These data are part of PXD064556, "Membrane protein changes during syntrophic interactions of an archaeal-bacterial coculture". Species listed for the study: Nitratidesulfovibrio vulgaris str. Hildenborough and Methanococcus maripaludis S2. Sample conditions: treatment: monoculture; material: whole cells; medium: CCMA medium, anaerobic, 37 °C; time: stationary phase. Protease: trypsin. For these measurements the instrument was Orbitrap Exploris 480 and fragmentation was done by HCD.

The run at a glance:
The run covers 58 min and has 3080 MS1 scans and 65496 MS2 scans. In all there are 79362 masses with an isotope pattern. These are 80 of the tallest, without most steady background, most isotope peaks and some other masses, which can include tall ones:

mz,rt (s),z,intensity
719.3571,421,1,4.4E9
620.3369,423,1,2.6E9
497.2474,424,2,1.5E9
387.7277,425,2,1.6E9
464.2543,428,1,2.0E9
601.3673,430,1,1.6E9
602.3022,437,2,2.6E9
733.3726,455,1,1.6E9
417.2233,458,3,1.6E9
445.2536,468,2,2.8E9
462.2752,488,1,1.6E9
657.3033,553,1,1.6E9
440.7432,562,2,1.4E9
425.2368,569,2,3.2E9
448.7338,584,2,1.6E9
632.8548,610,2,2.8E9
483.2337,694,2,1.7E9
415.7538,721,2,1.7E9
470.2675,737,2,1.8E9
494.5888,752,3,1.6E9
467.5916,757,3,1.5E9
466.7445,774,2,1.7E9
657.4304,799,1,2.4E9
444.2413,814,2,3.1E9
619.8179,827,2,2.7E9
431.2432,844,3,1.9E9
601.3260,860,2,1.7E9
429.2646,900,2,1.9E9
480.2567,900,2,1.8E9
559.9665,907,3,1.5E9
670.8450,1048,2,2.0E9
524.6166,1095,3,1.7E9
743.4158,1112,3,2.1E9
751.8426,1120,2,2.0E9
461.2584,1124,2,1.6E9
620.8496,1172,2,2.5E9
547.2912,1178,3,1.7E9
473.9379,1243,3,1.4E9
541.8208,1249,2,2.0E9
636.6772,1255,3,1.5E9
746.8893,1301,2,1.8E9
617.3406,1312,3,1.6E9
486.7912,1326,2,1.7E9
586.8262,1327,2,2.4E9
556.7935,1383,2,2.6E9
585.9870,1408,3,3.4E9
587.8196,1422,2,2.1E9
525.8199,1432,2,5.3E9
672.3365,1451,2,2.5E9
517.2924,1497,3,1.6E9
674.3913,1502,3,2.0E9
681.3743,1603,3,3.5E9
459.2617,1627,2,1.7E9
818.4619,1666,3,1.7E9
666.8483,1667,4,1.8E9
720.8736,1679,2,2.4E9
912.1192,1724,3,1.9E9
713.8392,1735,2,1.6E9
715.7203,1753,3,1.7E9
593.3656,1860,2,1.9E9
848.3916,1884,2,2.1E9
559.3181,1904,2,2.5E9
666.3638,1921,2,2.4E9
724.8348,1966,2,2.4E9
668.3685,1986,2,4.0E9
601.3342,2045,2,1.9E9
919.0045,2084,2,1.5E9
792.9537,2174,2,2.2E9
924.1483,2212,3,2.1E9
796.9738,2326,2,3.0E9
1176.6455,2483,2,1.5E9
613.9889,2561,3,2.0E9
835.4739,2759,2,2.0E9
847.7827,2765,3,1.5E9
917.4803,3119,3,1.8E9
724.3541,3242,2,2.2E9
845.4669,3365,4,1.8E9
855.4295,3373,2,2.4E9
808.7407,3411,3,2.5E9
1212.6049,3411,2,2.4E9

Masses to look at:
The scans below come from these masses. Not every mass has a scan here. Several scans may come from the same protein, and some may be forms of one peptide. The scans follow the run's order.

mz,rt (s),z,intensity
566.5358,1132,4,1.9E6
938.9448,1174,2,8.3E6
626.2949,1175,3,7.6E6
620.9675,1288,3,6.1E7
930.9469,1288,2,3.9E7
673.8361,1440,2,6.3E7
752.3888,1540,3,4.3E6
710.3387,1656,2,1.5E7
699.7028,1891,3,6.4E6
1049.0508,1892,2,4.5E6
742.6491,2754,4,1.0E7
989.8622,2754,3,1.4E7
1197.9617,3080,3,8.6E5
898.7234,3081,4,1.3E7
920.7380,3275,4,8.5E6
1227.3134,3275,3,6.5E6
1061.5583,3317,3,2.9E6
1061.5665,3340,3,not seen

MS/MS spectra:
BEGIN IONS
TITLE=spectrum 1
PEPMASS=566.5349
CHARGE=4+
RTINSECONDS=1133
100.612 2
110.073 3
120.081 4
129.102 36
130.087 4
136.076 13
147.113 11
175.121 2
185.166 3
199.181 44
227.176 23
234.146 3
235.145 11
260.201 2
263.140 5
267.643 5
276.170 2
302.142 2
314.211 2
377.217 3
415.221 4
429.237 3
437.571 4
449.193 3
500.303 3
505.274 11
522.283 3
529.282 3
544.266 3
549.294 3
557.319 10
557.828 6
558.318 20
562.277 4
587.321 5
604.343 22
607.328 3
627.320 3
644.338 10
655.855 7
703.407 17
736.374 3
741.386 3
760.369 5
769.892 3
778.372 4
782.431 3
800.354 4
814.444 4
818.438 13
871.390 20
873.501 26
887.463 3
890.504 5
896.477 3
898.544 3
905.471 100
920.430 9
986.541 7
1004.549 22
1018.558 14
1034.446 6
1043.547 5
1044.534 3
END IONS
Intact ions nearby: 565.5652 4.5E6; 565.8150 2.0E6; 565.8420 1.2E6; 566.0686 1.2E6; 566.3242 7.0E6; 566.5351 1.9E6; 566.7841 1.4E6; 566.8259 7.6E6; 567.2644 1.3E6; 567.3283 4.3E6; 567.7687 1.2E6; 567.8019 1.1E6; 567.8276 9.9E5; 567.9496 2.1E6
Fragment annotation: no ion series assigned
Top hit: unidentified

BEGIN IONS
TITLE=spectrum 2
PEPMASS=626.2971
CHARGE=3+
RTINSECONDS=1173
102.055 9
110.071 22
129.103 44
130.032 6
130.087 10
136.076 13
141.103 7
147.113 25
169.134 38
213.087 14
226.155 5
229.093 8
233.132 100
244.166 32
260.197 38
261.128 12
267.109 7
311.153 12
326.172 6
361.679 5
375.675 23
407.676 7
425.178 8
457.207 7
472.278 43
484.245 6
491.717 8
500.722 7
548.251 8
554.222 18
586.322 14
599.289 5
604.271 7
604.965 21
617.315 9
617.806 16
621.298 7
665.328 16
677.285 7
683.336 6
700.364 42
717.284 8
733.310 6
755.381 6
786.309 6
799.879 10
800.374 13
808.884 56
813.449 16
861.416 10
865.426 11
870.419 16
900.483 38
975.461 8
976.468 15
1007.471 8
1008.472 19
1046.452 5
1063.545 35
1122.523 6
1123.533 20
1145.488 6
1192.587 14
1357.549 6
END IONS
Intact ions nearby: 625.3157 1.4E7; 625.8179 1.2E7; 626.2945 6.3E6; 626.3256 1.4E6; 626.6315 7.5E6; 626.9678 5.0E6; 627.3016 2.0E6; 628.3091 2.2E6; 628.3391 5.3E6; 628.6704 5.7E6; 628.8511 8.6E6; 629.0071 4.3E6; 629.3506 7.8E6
Fragment annotation:
mz,ion
147.113,y1
260.197,y2
472.278,y4
586.322,y5
700.364,y6
813.449,y7
900.483,y8
1063.545,y9
1192.587,y10
665.328,y11++
808.884,y14++
865.426,y15++
261.128,b2
407.676,b7++
129.103,y1-H2O
130.087,y1-NH3
683.336,y6-NH3
799.879,y14-H2O++
800.374,y14-NH3++
484.245,b5-CH4SO
621.298,b6-CH4SO
233.132,a2
604.965,prec-CH4SO+++
213.087,int(PD)
229.093,int(NN)
267.109,int(EH)
326.172,int(PDL)
425.178,int(GTEH)
102.055,imm(E)
110.071,imm(H)
136.076,imm(Y)
Top hit: M(+15.99)IGTEHEYSINNPDLK - very strong, 99%

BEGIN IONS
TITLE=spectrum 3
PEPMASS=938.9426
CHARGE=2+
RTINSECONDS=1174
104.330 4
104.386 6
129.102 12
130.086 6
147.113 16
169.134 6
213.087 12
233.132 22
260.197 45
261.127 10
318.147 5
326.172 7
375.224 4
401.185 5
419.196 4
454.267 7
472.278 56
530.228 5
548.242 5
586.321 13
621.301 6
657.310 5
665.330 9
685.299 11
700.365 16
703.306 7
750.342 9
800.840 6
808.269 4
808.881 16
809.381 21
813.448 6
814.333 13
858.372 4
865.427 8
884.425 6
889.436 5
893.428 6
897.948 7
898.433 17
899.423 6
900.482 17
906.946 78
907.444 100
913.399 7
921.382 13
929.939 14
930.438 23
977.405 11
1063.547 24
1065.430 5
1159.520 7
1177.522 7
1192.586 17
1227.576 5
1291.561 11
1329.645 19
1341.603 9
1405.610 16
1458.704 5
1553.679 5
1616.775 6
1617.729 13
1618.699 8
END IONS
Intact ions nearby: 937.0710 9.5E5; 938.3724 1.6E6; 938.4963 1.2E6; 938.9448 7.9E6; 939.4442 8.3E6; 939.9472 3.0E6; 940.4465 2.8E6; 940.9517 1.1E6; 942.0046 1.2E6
Same neutral mass as scan 2, at another charge and at about the same time. The peaks in common include scan 2's y6, y7, y8, y9, y10, y11++, y14++ and y15++.
Fragment annotation:
mz,ion
147.113,y1
260.197,y2
375.224,y3
472.278,y4
586.321,y5
700.365,y6
813.448,y7
900.482,y8
1063.547,y9
1192.586,y10
1329.645,y11
665.330,y11++
808.881,y14++
865.427,y15++
261.127,b2
318.147,b3
419.196,b4
548.242,b5
685.299,b6
977.405,b8
1177.522,b10
1291.561,b11
1405.610,b12
703.306,b12++
129.102,y1-H2O
130.086,y1-NH3
454.267,y4-H2O
401.185,b4-H2O
530.228,b5-H2O
621.301,b6-CH4SO
750.342,b7-CH4SO
1159.520,b10-H2O
1341.603,b12-CH4SO
800.840,b14-NH3++
233.132,a2
906.946,prec-CH4SO++
929.939,prec-H2O++
930.438,prec-NH3++
213.087,int(PD)
326.172,int(PDL)
809.381,y14++ isotope
907.444,prec-CH4SO++ isotope
Top hit: M(+15.99)IGTEHEYSINNPDLK - very strong, 99%

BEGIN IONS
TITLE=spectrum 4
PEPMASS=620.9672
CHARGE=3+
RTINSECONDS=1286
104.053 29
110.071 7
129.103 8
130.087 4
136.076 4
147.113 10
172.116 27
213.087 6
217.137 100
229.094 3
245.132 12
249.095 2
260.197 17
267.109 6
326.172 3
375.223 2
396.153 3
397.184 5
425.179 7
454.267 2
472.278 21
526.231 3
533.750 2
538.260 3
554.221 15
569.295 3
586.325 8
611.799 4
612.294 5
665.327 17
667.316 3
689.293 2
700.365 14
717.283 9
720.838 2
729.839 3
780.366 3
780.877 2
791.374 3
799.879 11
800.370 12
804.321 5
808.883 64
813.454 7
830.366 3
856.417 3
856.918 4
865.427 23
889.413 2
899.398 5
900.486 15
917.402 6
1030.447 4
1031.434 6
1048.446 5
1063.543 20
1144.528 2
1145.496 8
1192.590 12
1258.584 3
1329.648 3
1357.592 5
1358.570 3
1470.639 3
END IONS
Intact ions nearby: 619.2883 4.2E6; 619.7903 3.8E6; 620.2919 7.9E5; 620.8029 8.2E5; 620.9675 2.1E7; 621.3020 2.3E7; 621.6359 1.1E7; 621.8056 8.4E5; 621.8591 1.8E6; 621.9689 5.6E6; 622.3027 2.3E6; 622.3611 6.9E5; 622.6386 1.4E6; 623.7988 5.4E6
Compared with scan 2, the neutral mass is about 15.99 Da lighter. The peaks in common include that scan's y6, y7, y8, y9, y10, y11++, y14++ and y15++. Shifted by that mass: that scan's b2 to 245.132.
Fragment annotation:
mz,ion
147.113,y1
260.197,y2
375.223,y3
472.278,y4
586.325,y5
700.365,y6
813.454,y7
900.486,y8
1063.543,y9
1192.590,y10
1329.648,y11
665.327,y11++
729.839,y12++
780.366,y13++
808.883,y14++
865.427,y15++
245.132,b2
1048.446,b9
129.103,y1-H2O
130.087,y1-NH3
454.267,y4-H2O
569.295,y5-NH3
720.838,y12-H2O++
799.879,y14-H2O++
800.370,y14-NH3++
856.417,y15-H2O++
856.918,y15-NH3++
217.137,a2
213.087,int(PD)
229.094,int(NN)
267.109,int(EH)
326.172,int(PDL)
396.153,int(EHE)
425.179,int(GTEH)
104.053,imm(M)
110.071,imm(H)
136.076,imm(Y)
Top hit: MIGTEHEYSINNPDLK - very strong, 99%

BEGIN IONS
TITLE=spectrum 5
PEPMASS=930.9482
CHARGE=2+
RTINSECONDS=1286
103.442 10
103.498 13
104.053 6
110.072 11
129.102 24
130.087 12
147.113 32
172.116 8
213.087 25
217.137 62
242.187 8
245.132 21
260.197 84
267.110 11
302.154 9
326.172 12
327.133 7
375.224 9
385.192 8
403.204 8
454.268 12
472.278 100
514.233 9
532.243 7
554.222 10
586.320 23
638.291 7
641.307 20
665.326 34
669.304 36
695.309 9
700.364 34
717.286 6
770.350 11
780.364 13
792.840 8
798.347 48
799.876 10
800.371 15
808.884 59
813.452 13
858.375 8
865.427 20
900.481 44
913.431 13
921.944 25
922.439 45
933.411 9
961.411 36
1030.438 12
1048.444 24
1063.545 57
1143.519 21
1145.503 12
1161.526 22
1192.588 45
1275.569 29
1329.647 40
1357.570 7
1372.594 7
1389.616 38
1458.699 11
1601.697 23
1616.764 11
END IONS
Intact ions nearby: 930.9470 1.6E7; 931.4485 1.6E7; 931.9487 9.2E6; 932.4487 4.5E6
Same neutral mass as scan 4, at another charge and at about the same time. Recurring here: scan 4's y7, y8, y9, y10, y11, y11++, y14++ and y15++.
Fragment annotation:
mz,ion
147.113,y1
260.197,y2
375.224,y3
472.278,y4
586.320,y5
700.364,y6
813.452,y7
900.481,y8
1063.545,y9
1192.588,y10
1329.647,y11
665.326,y11++
1458.699,y12
1616.764,y14
808.884,y14++
865.427,y15++
245.132,b2
302.154,b3
403.204,b4
532.243,b5
669.304,b6
798.347,b7
961.411,b8
1048.444,b9
1161.526,b10
1275.569,b11
638.291,b11++
1389.616,b12
695.309,b12++
1601.697,b14
129.102,y1-H2O
130.087,y1-NH3
242.187,y2-H2O
454.268,y4-H2O
799.876,y14-H2O++
800.371,y14-NH3++
385.192,b4-H2O
514.233,b5-H2O
1030.438,b9-H2O
1143.519,b10-H2O
1372.594,b12-NH3
792.840,b14-NH3++
217.137,a2
641.307,a6
770.350,a7
933.411,a8
921.944,prec-H2O++
922.439,prec-NH3++
213.087,int(PD)
267.110,int(EH)
326.172,int(PDL)
327.133,int(NPD)
104.053,imm(M)
110.072,imm(H)
Top hit: MIGTEHEYSINNPDLK - very strong, 99%

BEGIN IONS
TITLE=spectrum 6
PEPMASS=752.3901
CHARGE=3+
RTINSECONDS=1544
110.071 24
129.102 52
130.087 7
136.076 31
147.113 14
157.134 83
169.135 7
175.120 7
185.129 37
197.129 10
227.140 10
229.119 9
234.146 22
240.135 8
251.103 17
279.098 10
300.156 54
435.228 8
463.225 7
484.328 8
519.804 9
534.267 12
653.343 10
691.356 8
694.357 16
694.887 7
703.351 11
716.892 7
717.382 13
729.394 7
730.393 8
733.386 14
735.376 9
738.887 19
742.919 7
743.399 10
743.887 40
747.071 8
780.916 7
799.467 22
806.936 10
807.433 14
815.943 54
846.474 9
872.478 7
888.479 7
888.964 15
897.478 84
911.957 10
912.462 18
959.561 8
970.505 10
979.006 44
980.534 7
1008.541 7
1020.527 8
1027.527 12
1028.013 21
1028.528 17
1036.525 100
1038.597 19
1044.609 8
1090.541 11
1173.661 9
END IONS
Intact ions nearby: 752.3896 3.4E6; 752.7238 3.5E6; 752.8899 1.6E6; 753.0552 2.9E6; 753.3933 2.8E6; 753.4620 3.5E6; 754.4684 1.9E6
Fragment annotation:
mz,ion
147.113,y1
234.146,y2
1044.609,y9
1173.661,y10
815.943,y14++
897.478,y15++
979.006,y16++
185.129,b2
129.102,y1-H2O
130.087,y1-NH3
806.936,y14-H2O++
807.433,y14-NH3++
888.964,y15-NH3++
157.134,a2
136.076,imm(Y)
Top hit: ALNYYENTIENKRAELVSK - strong, 90%

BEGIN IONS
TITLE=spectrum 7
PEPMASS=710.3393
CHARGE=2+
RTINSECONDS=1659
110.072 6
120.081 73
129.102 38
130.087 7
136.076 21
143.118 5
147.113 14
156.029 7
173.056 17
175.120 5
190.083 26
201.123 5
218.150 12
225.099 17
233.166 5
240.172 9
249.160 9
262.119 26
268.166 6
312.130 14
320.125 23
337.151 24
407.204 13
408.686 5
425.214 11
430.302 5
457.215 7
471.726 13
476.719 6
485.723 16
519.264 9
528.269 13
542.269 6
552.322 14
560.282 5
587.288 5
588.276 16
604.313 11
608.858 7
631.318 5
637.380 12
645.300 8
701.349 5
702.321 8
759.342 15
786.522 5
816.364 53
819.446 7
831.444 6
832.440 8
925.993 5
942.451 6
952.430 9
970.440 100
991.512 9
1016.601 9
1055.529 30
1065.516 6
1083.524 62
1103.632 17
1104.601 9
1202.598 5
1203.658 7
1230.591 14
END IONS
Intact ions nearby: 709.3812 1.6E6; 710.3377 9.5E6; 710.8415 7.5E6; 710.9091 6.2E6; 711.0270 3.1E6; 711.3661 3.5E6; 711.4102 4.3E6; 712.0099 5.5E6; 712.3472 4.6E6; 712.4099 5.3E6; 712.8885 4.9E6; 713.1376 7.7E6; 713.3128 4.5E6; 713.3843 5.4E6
Fragment annotation: no ion series assigned
Top hit: unknown
Seems to contain ions of: FGISTEKLDLVAK [z=2] - y1 147.113, y2 218.150, y4 430.302, b9 991.512, y9 1016.601, y10 1103.632, b10 1104.601, b11 1203.658

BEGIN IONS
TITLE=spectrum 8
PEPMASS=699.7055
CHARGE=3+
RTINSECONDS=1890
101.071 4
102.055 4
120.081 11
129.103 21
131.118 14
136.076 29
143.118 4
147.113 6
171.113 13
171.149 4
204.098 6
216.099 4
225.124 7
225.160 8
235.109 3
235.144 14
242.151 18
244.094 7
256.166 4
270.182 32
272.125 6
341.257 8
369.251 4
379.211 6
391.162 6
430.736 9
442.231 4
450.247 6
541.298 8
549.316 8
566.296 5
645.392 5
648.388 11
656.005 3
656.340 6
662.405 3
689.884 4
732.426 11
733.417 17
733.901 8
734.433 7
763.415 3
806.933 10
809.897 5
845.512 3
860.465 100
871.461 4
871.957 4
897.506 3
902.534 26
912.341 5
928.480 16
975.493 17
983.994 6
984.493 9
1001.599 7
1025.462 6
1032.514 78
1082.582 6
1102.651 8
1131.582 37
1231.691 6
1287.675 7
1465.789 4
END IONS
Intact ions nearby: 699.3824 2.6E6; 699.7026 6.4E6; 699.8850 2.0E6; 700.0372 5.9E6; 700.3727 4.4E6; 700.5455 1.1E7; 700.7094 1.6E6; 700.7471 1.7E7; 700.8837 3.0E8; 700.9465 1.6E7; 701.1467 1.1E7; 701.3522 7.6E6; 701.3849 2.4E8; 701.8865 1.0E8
Fragment annotation:
mz,ion
147.113,y1
645.392,y5
732.426,y6
845.512,y7
902.534,y8
1001.599,y9
1102.651,y10
1231.691,y11
689.884,y12++
1465.789,y13
806.933,y14++
871.461,y15++
928.480,y16++
242.151,b2
129.103,y1-H2O
983.994,y17-NH3++
225.124,b2-NH3
270.182,int(VGI)
391.162,int(NEF)
101.071,imm(Q)
102.055,imm(E)
120.081,imm(F)
871.957,y15++ isotope
984.493,y17-NH3++ isotope
Top hit: IQNEFSFETVGISKELQK - very strong, 99%

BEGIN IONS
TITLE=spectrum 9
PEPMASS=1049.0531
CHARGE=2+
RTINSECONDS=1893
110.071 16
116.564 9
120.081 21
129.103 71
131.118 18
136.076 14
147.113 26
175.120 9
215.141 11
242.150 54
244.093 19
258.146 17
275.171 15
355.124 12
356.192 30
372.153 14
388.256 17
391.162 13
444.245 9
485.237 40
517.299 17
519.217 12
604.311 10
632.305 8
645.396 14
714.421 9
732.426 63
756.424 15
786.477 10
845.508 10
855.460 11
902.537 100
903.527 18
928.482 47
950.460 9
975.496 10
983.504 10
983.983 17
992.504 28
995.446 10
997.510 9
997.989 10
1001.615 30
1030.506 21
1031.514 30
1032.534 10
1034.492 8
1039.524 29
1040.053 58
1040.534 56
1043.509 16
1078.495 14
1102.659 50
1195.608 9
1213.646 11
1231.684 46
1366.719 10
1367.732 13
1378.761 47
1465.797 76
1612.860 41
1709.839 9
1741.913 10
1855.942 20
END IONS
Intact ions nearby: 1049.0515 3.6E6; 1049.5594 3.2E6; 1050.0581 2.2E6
Same neutral mass as scan 8, in a different charge state and at about the same time. Recurring here: that scan's y6, y7, y8, y9, y10, y11, y13 and y16++.
Fragment annotation:
mz,ion
147.113,y1
275.171,y2
388.256,y3
517.299,y4
645.396,y5
732.426,y6
845.508,y7
902.537,y8
1001.615,y9
1102.659,y10
1231.684,y11
1378.761,y12
1465.797,y13
1612.860,y14
1741.913,y15
1855.942,y16
928.482,y16++
992.504,y17++
242.150,b2
356.192,b3
485.237,b4
632.305,b5
995.446,b8
1709.839,b15
129.103,y1-H2O
258.146,y2-NH3
714.421,y6-H2O
983.504,y17-H2O++
983.983,y17-NH3++
1078.495,b9-H2O
604.311,a5
1040.053,prec-H2O++
1040.534,prec-NH3++
244.093,int(NE)
372.153,int(QNE)
391.162,int(NEF)
519.217,int(QNEF)
120.081,imm(F)
Top hit: IQNEFSFETVGISKELQK - very strong, 99%

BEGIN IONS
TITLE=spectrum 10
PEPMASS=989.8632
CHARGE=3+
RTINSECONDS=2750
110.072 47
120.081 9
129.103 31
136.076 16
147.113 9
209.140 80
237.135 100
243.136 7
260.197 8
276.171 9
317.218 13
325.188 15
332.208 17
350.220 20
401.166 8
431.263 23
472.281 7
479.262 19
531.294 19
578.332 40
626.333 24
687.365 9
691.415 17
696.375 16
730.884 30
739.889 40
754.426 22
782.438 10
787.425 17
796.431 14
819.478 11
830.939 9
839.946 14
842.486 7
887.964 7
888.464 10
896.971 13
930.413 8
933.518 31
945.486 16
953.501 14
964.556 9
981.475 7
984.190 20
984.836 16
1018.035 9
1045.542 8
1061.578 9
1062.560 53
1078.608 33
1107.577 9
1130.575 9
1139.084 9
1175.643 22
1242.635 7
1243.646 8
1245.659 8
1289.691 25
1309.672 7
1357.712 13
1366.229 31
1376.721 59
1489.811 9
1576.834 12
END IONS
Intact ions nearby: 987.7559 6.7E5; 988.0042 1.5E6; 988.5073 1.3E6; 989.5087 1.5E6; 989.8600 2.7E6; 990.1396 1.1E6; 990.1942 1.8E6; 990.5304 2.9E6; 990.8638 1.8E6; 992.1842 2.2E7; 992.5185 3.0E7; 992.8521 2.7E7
Fragment annotation:
mz,ion
147.113,y1
260.197,y2
317.218,y3
431.263,y4
578.332,y5
691.415,y6
819.478,y7
933.518,y8
1062.560,y9
1289.691,y11
1376.721,y12
1489.811,y13
1576.834,y14
945.486,y17++
1107.577,y20++
1309.672,y23++
1366.229,y24++
237.135,b2
350.220,b3
479.262,b4
626.333,b5
754.426,b6
964.556,b8
1078.608,b9
696.375,b12++
739.889,b13++
796.431,b14++
839.946,b15++
896.971,b16++
953.501,b17++
1018.035,b18++
1139.084,b20++
129.103,y1-H2O
1045.542,y9-NH3
1357.712,y24-NH3++
332.208,b3-H2O
1061.578,b9-NH3
531.294,b9-NH3++
1245.659,b11-NH3
687.365,b12-H2O++
730.884,b13-H2O++
787.425,b14-H2O++
830.939,b15-H2O++
887.964,b16-H2O++
888.464,b16-NH3++
1130.575,b20-NH3++
209.140,a2
984.190,prec-NH3+++
243.136,int(IE)
276.171,int(FK)
325.188,int(PLN)
401.166,int(PSES)
110.072,imm(H)
120.081,imm(F)
Top hit: HVIEFKPLNPSESISNLENQIFNGLK - very strong, 99%

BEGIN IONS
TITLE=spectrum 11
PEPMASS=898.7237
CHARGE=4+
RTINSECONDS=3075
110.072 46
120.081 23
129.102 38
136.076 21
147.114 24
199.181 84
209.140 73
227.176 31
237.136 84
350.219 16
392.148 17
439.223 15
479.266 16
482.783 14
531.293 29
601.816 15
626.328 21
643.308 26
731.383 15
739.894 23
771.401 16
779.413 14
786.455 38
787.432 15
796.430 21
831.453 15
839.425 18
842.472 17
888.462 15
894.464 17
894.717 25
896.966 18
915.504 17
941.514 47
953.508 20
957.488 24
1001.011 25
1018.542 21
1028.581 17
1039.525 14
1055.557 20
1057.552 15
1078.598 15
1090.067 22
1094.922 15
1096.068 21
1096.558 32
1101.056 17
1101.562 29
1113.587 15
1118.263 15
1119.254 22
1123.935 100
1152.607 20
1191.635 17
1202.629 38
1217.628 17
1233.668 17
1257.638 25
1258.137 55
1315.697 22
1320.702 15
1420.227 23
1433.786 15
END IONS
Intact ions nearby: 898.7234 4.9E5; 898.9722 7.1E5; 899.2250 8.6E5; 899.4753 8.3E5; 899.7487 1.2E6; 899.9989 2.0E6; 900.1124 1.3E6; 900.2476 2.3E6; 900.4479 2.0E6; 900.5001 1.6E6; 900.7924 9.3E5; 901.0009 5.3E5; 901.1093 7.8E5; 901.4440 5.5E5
Compared with scan 10, the neutral mass is about 624.30 Da heavier. Shared peaks include scan 10's b4, b5, b9, b13++, b14++, b16++, b17++ and y1. Shifted by that mass, divided by the ion's charge: scan 10's y3 to 941.514 (y8 here), y4 to 1055.557 (y9 here), y5 to 1202.629 (y10 here), y6 to 1315.697 (y11 here), y17++ to 1257.638 (y22++ here).
Fragment annotation:
mz,ion
147.114,y1
439.223,y3
643.308,y5
771.401,y6
941.514,y8
1055.557,y9
1202.629,y10
601.816,y10++
1315.697,y11
779.413,y13++
957.488,y16++
1001.011,y17++
1057.552,y18++
1101.056,y19++
1257.638,y22++
1119.254,y29+++
237.136,b2
350.219,b3
479.266,b4
626.328,b5
482.783,b8++
1078.598,b9
739.894,b13++
796.430,b14++
531.293,b14+++
896.966,b16++
953.508,b17++
129.102,y1-H2O
731.383,b13-NH3++
787.432,b14-H2O++
888.462,b16-NH3++
209.140,a2
894.464,prec-NH3++++
110.072,imm(H)
120.081,imm(F)
136.076,imm(Y)
894.717,prec-NH3++++ isotope
1101.562,y19++ isotope
1258.137,y22++ isotope
Top hit: HVIEFKPLNPSESISNLENQIFNGLKGFYEK - very strong, 99%

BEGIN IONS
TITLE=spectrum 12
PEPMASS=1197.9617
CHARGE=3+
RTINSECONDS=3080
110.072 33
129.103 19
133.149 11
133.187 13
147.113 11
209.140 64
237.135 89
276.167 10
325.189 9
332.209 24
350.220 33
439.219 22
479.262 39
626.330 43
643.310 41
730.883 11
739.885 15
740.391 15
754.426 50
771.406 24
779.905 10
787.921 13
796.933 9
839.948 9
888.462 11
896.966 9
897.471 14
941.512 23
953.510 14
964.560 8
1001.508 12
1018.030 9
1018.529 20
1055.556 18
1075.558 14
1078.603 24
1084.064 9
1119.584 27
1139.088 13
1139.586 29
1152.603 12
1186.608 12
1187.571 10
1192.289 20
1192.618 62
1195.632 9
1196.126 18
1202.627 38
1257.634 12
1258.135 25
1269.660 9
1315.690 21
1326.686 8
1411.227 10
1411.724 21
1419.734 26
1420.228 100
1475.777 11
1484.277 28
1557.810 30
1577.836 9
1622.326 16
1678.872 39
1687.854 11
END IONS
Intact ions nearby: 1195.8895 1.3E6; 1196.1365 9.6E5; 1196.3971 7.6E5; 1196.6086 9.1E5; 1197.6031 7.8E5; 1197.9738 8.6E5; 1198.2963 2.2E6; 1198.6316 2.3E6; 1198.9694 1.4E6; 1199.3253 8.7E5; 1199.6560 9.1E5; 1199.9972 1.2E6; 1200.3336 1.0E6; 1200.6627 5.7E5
Same neutral mass as scan 11, at another charge and at about the same time. Shared peaks include that scan's y1, y3, y5, y6, y8, y9, y10 and y22++.
Fragment annotation:
mz,ion
147.113,y1
439.219,y3
643.310,y5
771.406,y6
941.512,y8
1055.556,y9
1202.627,y10
1557.810,y13
1257.634,y22++
1419.734,y25++
237.135,b2
350.220,b3
479.262,b4
626.330,b5
754.426,b6
964.560,b8
1078.603,b9
739.885,b13++
1678.872,b15
839.948,b15++
896.966,b16++
953.510,b17++
1018.030,b18++
1139.088,b20++
1195.632,b21++
1411.227,b25++
129.103,y1-H2O
332.209,b3-H2O
730.883,b13-H2O++
787.921,b14-NH3++
888.462,b16-NH3++
1186.608,b21-H2O++
209.140,a2
1192.289,prec-NH3+++
325.189,int(PLN)
110.072,imm(H)
740.391,b13++ isotope
897.471,b16++ isotope
1018.529,b18++ isotope
1139.586,b20++ isotope
1192.618,prec-NH3+++ isotope
1196.126,b21++ isotope
1258.135,y22++ isotope
1411.724,b25++ isotope
Top hit: HVIEFKPLNPSESISNLENQIFNGLKGFYEK - very strong, 99%

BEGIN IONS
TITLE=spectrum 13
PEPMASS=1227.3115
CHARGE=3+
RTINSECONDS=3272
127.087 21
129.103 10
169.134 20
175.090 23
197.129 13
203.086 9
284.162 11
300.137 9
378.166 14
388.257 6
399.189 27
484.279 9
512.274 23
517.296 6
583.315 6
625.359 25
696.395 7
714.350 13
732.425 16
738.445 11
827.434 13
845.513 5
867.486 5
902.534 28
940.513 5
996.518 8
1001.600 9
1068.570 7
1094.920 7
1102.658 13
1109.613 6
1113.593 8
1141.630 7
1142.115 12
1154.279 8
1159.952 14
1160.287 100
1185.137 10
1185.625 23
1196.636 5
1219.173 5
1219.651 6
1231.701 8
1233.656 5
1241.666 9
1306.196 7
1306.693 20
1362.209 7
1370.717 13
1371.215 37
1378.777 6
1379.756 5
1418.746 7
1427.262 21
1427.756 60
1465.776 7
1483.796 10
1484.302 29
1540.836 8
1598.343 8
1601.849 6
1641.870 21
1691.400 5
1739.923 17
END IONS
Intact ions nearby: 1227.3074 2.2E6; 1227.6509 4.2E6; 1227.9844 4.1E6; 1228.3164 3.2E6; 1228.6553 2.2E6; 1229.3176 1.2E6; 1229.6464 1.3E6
Compared with scan 8, the neutral mass is about 1582.82 Da heavier. The peaks in common include that scan's y6, y7, y8, y9, y10, y11 and y13.
Fragment annotation:
mz,ion
388.257,y3
517.296,y4
732.425,y6
845.513,y7
902.534,y8
1001.600,y9
1102.658,y10
1231.701,y11
1378.777,y12
1465.776,y13
1185.137,y21++
1241.666,y22++
1306.196,y23++
1370.717,y24++
1427.262,y25++
1483.796,y26++
1159.952,y31+++
203.086,b2
300.137,b3
714.350,b7
827.434,b8
940.513,b9
129.103,y1-H2O
1362.209,y24-NH3++
1418.746,y25-NH3++
175.090,a2
284.162,int(PVS)
378.166,int(FET)
399.189,int(PVSD)
512.274,int(PVSDL)
625.359,int(PVSDLI)
1306.693,y23++ isotope
1371.215,y24++ isotope
1427.756,y25++ isotope
1484.302,y26++ isotope
Top hit: AMPVSDLIIEEISGKIQNEFSFETVGISKELQK - very strong, 99%

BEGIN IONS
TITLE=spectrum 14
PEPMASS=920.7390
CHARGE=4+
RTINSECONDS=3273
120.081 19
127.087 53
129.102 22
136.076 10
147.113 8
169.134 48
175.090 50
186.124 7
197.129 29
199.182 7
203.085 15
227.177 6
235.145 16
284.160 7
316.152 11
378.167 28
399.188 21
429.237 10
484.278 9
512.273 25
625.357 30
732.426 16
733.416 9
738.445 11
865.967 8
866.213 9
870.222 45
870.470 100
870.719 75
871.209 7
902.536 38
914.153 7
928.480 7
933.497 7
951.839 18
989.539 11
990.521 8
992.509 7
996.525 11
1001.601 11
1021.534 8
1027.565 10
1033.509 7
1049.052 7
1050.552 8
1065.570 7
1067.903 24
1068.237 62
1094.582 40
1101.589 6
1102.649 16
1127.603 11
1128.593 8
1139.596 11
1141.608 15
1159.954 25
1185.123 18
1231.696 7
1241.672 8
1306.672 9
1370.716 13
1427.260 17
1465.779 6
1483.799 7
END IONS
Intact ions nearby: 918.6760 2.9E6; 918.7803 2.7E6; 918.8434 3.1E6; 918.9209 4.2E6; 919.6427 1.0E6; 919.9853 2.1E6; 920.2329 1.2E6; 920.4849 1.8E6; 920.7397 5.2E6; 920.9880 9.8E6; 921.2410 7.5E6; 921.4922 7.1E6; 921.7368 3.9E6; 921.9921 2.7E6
The same neutral mass as scan 13, in a different charge state and at about the same time. The peaks in common include scan 13's y11, y13, y21++, y22++, y24++, y25++, y26++ and y31+++.
Fragment annotation:
mz,ion
147.113,y1
732.426,y6
902.536,y8
1001.601,y9
1102.649,y10
1231.696,y11
1465.779,y13
928.480,y16++
992.509,y17++
1049.052,y18++
1141.608,y20++
1185.123,y21++
1241.672,y22++
1370.716,y24++
914.153,y24+++
1427.260,y25++
951.839,y25+++
1483.799,y26++
989.539,y26+++
1065.570,y28+++
1094.582,y29+++
1127.603,y30+++
1159.954,y31+++
870.222,y31++++
203.085,b2
129.102,y1-H2O
175.090,a2
284.160,int(PVS)
316.152,int(SDL)
378.167,int(FET)
399.188,int(PVSD)
429.237,int(SDLI)
512.273,int(PVSDL)
625.357,int(PVSDLI)
120.081,imm(F)
870.470,y31++++ isotope
870.719,y31++++ 2nd isotope
Top hit: AMPVSDLIIEEISGKIQNEFSFETVGISKELQK - very strong, 99%

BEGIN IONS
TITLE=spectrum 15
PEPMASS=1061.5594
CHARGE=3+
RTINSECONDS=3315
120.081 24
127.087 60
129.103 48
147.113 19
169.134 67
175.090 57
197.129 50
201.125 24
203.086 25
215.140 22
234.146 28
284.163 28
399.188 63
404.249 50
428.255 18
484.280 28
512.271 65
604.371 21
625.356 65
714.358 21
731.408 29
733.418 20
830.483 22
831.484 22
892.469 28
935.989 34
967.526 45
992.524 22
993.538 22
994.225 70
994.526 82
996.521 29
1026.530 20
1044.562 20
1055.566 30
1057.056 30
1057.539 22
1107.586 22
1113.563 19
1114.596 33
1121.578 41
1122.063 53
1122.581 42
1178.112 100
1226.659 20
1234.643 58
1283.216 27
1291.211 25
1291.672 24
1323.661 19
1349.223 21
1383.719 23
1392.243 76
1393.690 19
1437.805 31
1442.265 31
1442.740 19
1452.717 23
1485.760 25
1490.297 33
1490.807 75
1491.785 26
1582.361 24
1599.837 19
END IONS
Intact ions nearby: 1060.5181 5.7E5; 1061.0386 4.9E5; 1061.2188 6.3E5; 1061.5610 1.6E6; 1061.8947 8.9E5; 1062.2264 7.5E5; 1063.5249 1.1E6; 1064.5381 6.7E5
Fragment annotation:
mz,ion
147.113,y1
234.146,y2
404.249,y4
604.371,y6
733.418,y7
967.526,y9
1114.596,y10
1485.760,y13
892.469,y16++
935.989,y17++
992.524,y18++
1057.056,y19++
1121.578,y20++
1178.112,y21++
1234.643,y22++
1291.211,y23++
1392.243,y25++
1490.297,y27++
203.086,b2
714.358,b7
129.103,y1-H2O
1383.719,y25-NH3++
175.090,a2
1055.566,prec-NH3+++
284.163,int(PVS)
399.188,int(PVSD)
120.081,imm(F)
1490.807,y27++ isotope
Top hit: AMPVSDLIIEEISGKIQNEFSFETVGISK with an M+1 precursor - very strong, 99%

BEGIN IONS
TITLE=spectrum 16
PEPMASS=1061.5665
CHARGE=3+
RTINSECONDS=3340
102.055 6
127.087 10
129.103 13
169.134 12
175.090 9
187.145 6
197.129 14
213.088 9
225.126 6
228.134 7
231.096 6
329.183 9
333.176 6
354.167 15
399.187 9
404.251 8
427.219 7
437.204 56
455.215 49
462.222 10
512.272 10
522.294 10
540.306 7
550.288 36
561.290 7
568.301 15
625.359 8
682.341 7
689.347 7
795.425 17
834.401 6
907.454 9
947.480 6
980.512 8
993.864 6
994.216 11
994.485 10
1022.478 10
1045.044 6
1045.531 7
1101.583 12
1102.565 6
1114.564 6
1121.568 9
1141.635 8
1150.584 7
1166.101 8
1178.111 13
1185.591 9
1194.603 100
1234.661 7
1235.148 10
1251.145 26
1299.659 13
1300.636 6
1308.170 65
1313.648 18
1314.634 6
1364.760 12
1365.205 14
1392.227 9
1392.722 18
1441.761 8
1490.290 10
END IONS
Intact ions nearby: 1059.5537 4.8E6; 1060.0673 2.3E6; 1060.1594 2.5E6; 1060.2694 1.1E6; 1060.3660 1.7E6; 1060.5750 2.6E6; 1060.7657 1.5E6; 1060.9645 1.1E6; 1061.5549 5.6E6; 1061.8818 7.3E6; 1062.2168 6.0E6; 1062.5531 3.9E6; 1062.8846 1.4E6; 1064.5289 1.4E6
Fragment annotation:
mz,ion
404.251,y4
1121.568,y20++
1178.111,y21++
1234.661,y22++
1392.227,y25++
1441.761,y26++
1490.290,y27++
993.864,y27+++
129.103,y1-H2O
175.090,a2
102.055,imm(E)
1392.722,y25++ isotope
Top hit: AMPVSDLIIEEISGKIQNEFSFETVGISK with an M+1 precursor - moderate, 80%; alternatively anything else - very weak, 20%

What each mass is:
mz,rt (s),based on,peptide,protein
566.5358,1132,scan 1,unknown,-
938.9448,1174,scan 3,M(+15.99)IGTEHEYSINNPDLK,Gamma-glutamyl:cysteine ligase YbdK (ATP-grasp superfamily) (Q6M035)
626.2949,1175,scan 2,M(+15.99)IGTEHEYSINNPDLK,Gamma-glutamyl:cysteine ligase YbdK (ATP-grasp superfamily) (Q6M035)
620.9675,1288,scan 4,MIGTEHEYSINNPDLK,Gamma-glutamyl:cysteine ligase YbdK (ATP-grasp superfamily) (Q6M035)
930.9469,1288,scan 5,MIGTEHEYSINNPDLK,Gamma-glutamyl:cysteine ligase YbdK (ATP-grasp superfamily) (Q6M035)
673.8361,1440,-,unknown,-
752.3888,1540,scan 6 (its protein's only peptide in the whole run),ALNYYENTIENKRAELVSK,Ferredoxin (A0A7J9PQW9) (rests on one peptide)
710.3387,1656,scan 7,unknown,-
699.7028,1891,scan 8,IQNEFSFETVGISKELQK,Gamma-glutamyl:cysteine ligase YbdK (ATP-grasp superfamily) (Q6M035)
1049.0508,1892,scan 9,IQNEFSFETVGISKELQK,Gamma-glutamyl:cysteine ligase YbdK (ATP-grasp superfamily) (Q6M035)
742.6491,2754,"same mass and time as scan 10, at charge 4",HVIEFKPLNPSESISNLENQIFNGLK,Gamma-glutamyl:cysteine ligase YbdK (ATP-grasp superfamily) (Q6M035)
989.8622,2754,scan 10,HVIEFKPLNPSESISNLENQIFNGLK,Gamma-glutamyl:cysteine ligase YbdK (ATP-grasp superfamily) (Q6M035)
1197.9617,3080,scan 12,HVIEFKPLNPSESISNLENQIFNGLKGFYEK,Gamma-glutamyl:cysteine ligase YbdK (ATP-grasp superfamily) (Q6M035)
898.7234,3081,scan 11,HVIEFKPLNPSESISNLENQIFNGLKGFYEK,Gamma-glutamyl:cysteine ligase YbdK (ATP-grasp superfamily) (Q6M035)
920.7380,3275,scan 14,AMPVSDLIIEEISGKIQNEFSFETVGISKELQK,Gamma-glutamyl:cysteine ligase YbdK (ATP-grasp superfamily) (Q6M035)
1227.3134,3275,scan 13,AMPVSDLIIEEISGKIQNEFSFETVGISKELQK,Gamma-glutamyl:cysteine ligase YbdK (ATP-grasp superfamily) (Q6M035)
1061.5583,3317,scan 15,AMPVSDLIIEEISGKIQNEFSFETVGISK with an M+1 precursor,Gamma-glutamyl:cysteine ligase YbdK (ATP-grasp superfamily) (Q6M035)
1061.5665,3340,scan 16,AMPVSDLIIEEISGKIQNEFSFETVGISK with an M+1 precursor (uncertain),"Gamma-glutamyl:cysteine ligase YbdK (ATP-grasp superfamily) (Q6M035), if the peptide is right"

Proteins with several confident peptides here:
- Scans 2, 3, 4, 5, 8, 9, 10, 11, 12, 13, 14 and 15: 6 peptides of Gamma-glutamyl:cysteine ligase YbdK (ATP-grasp superfamily) (MMP0437, Q6M035). These scans cover residues 1-80 of its 367 residues. Scan 16 may belong here too.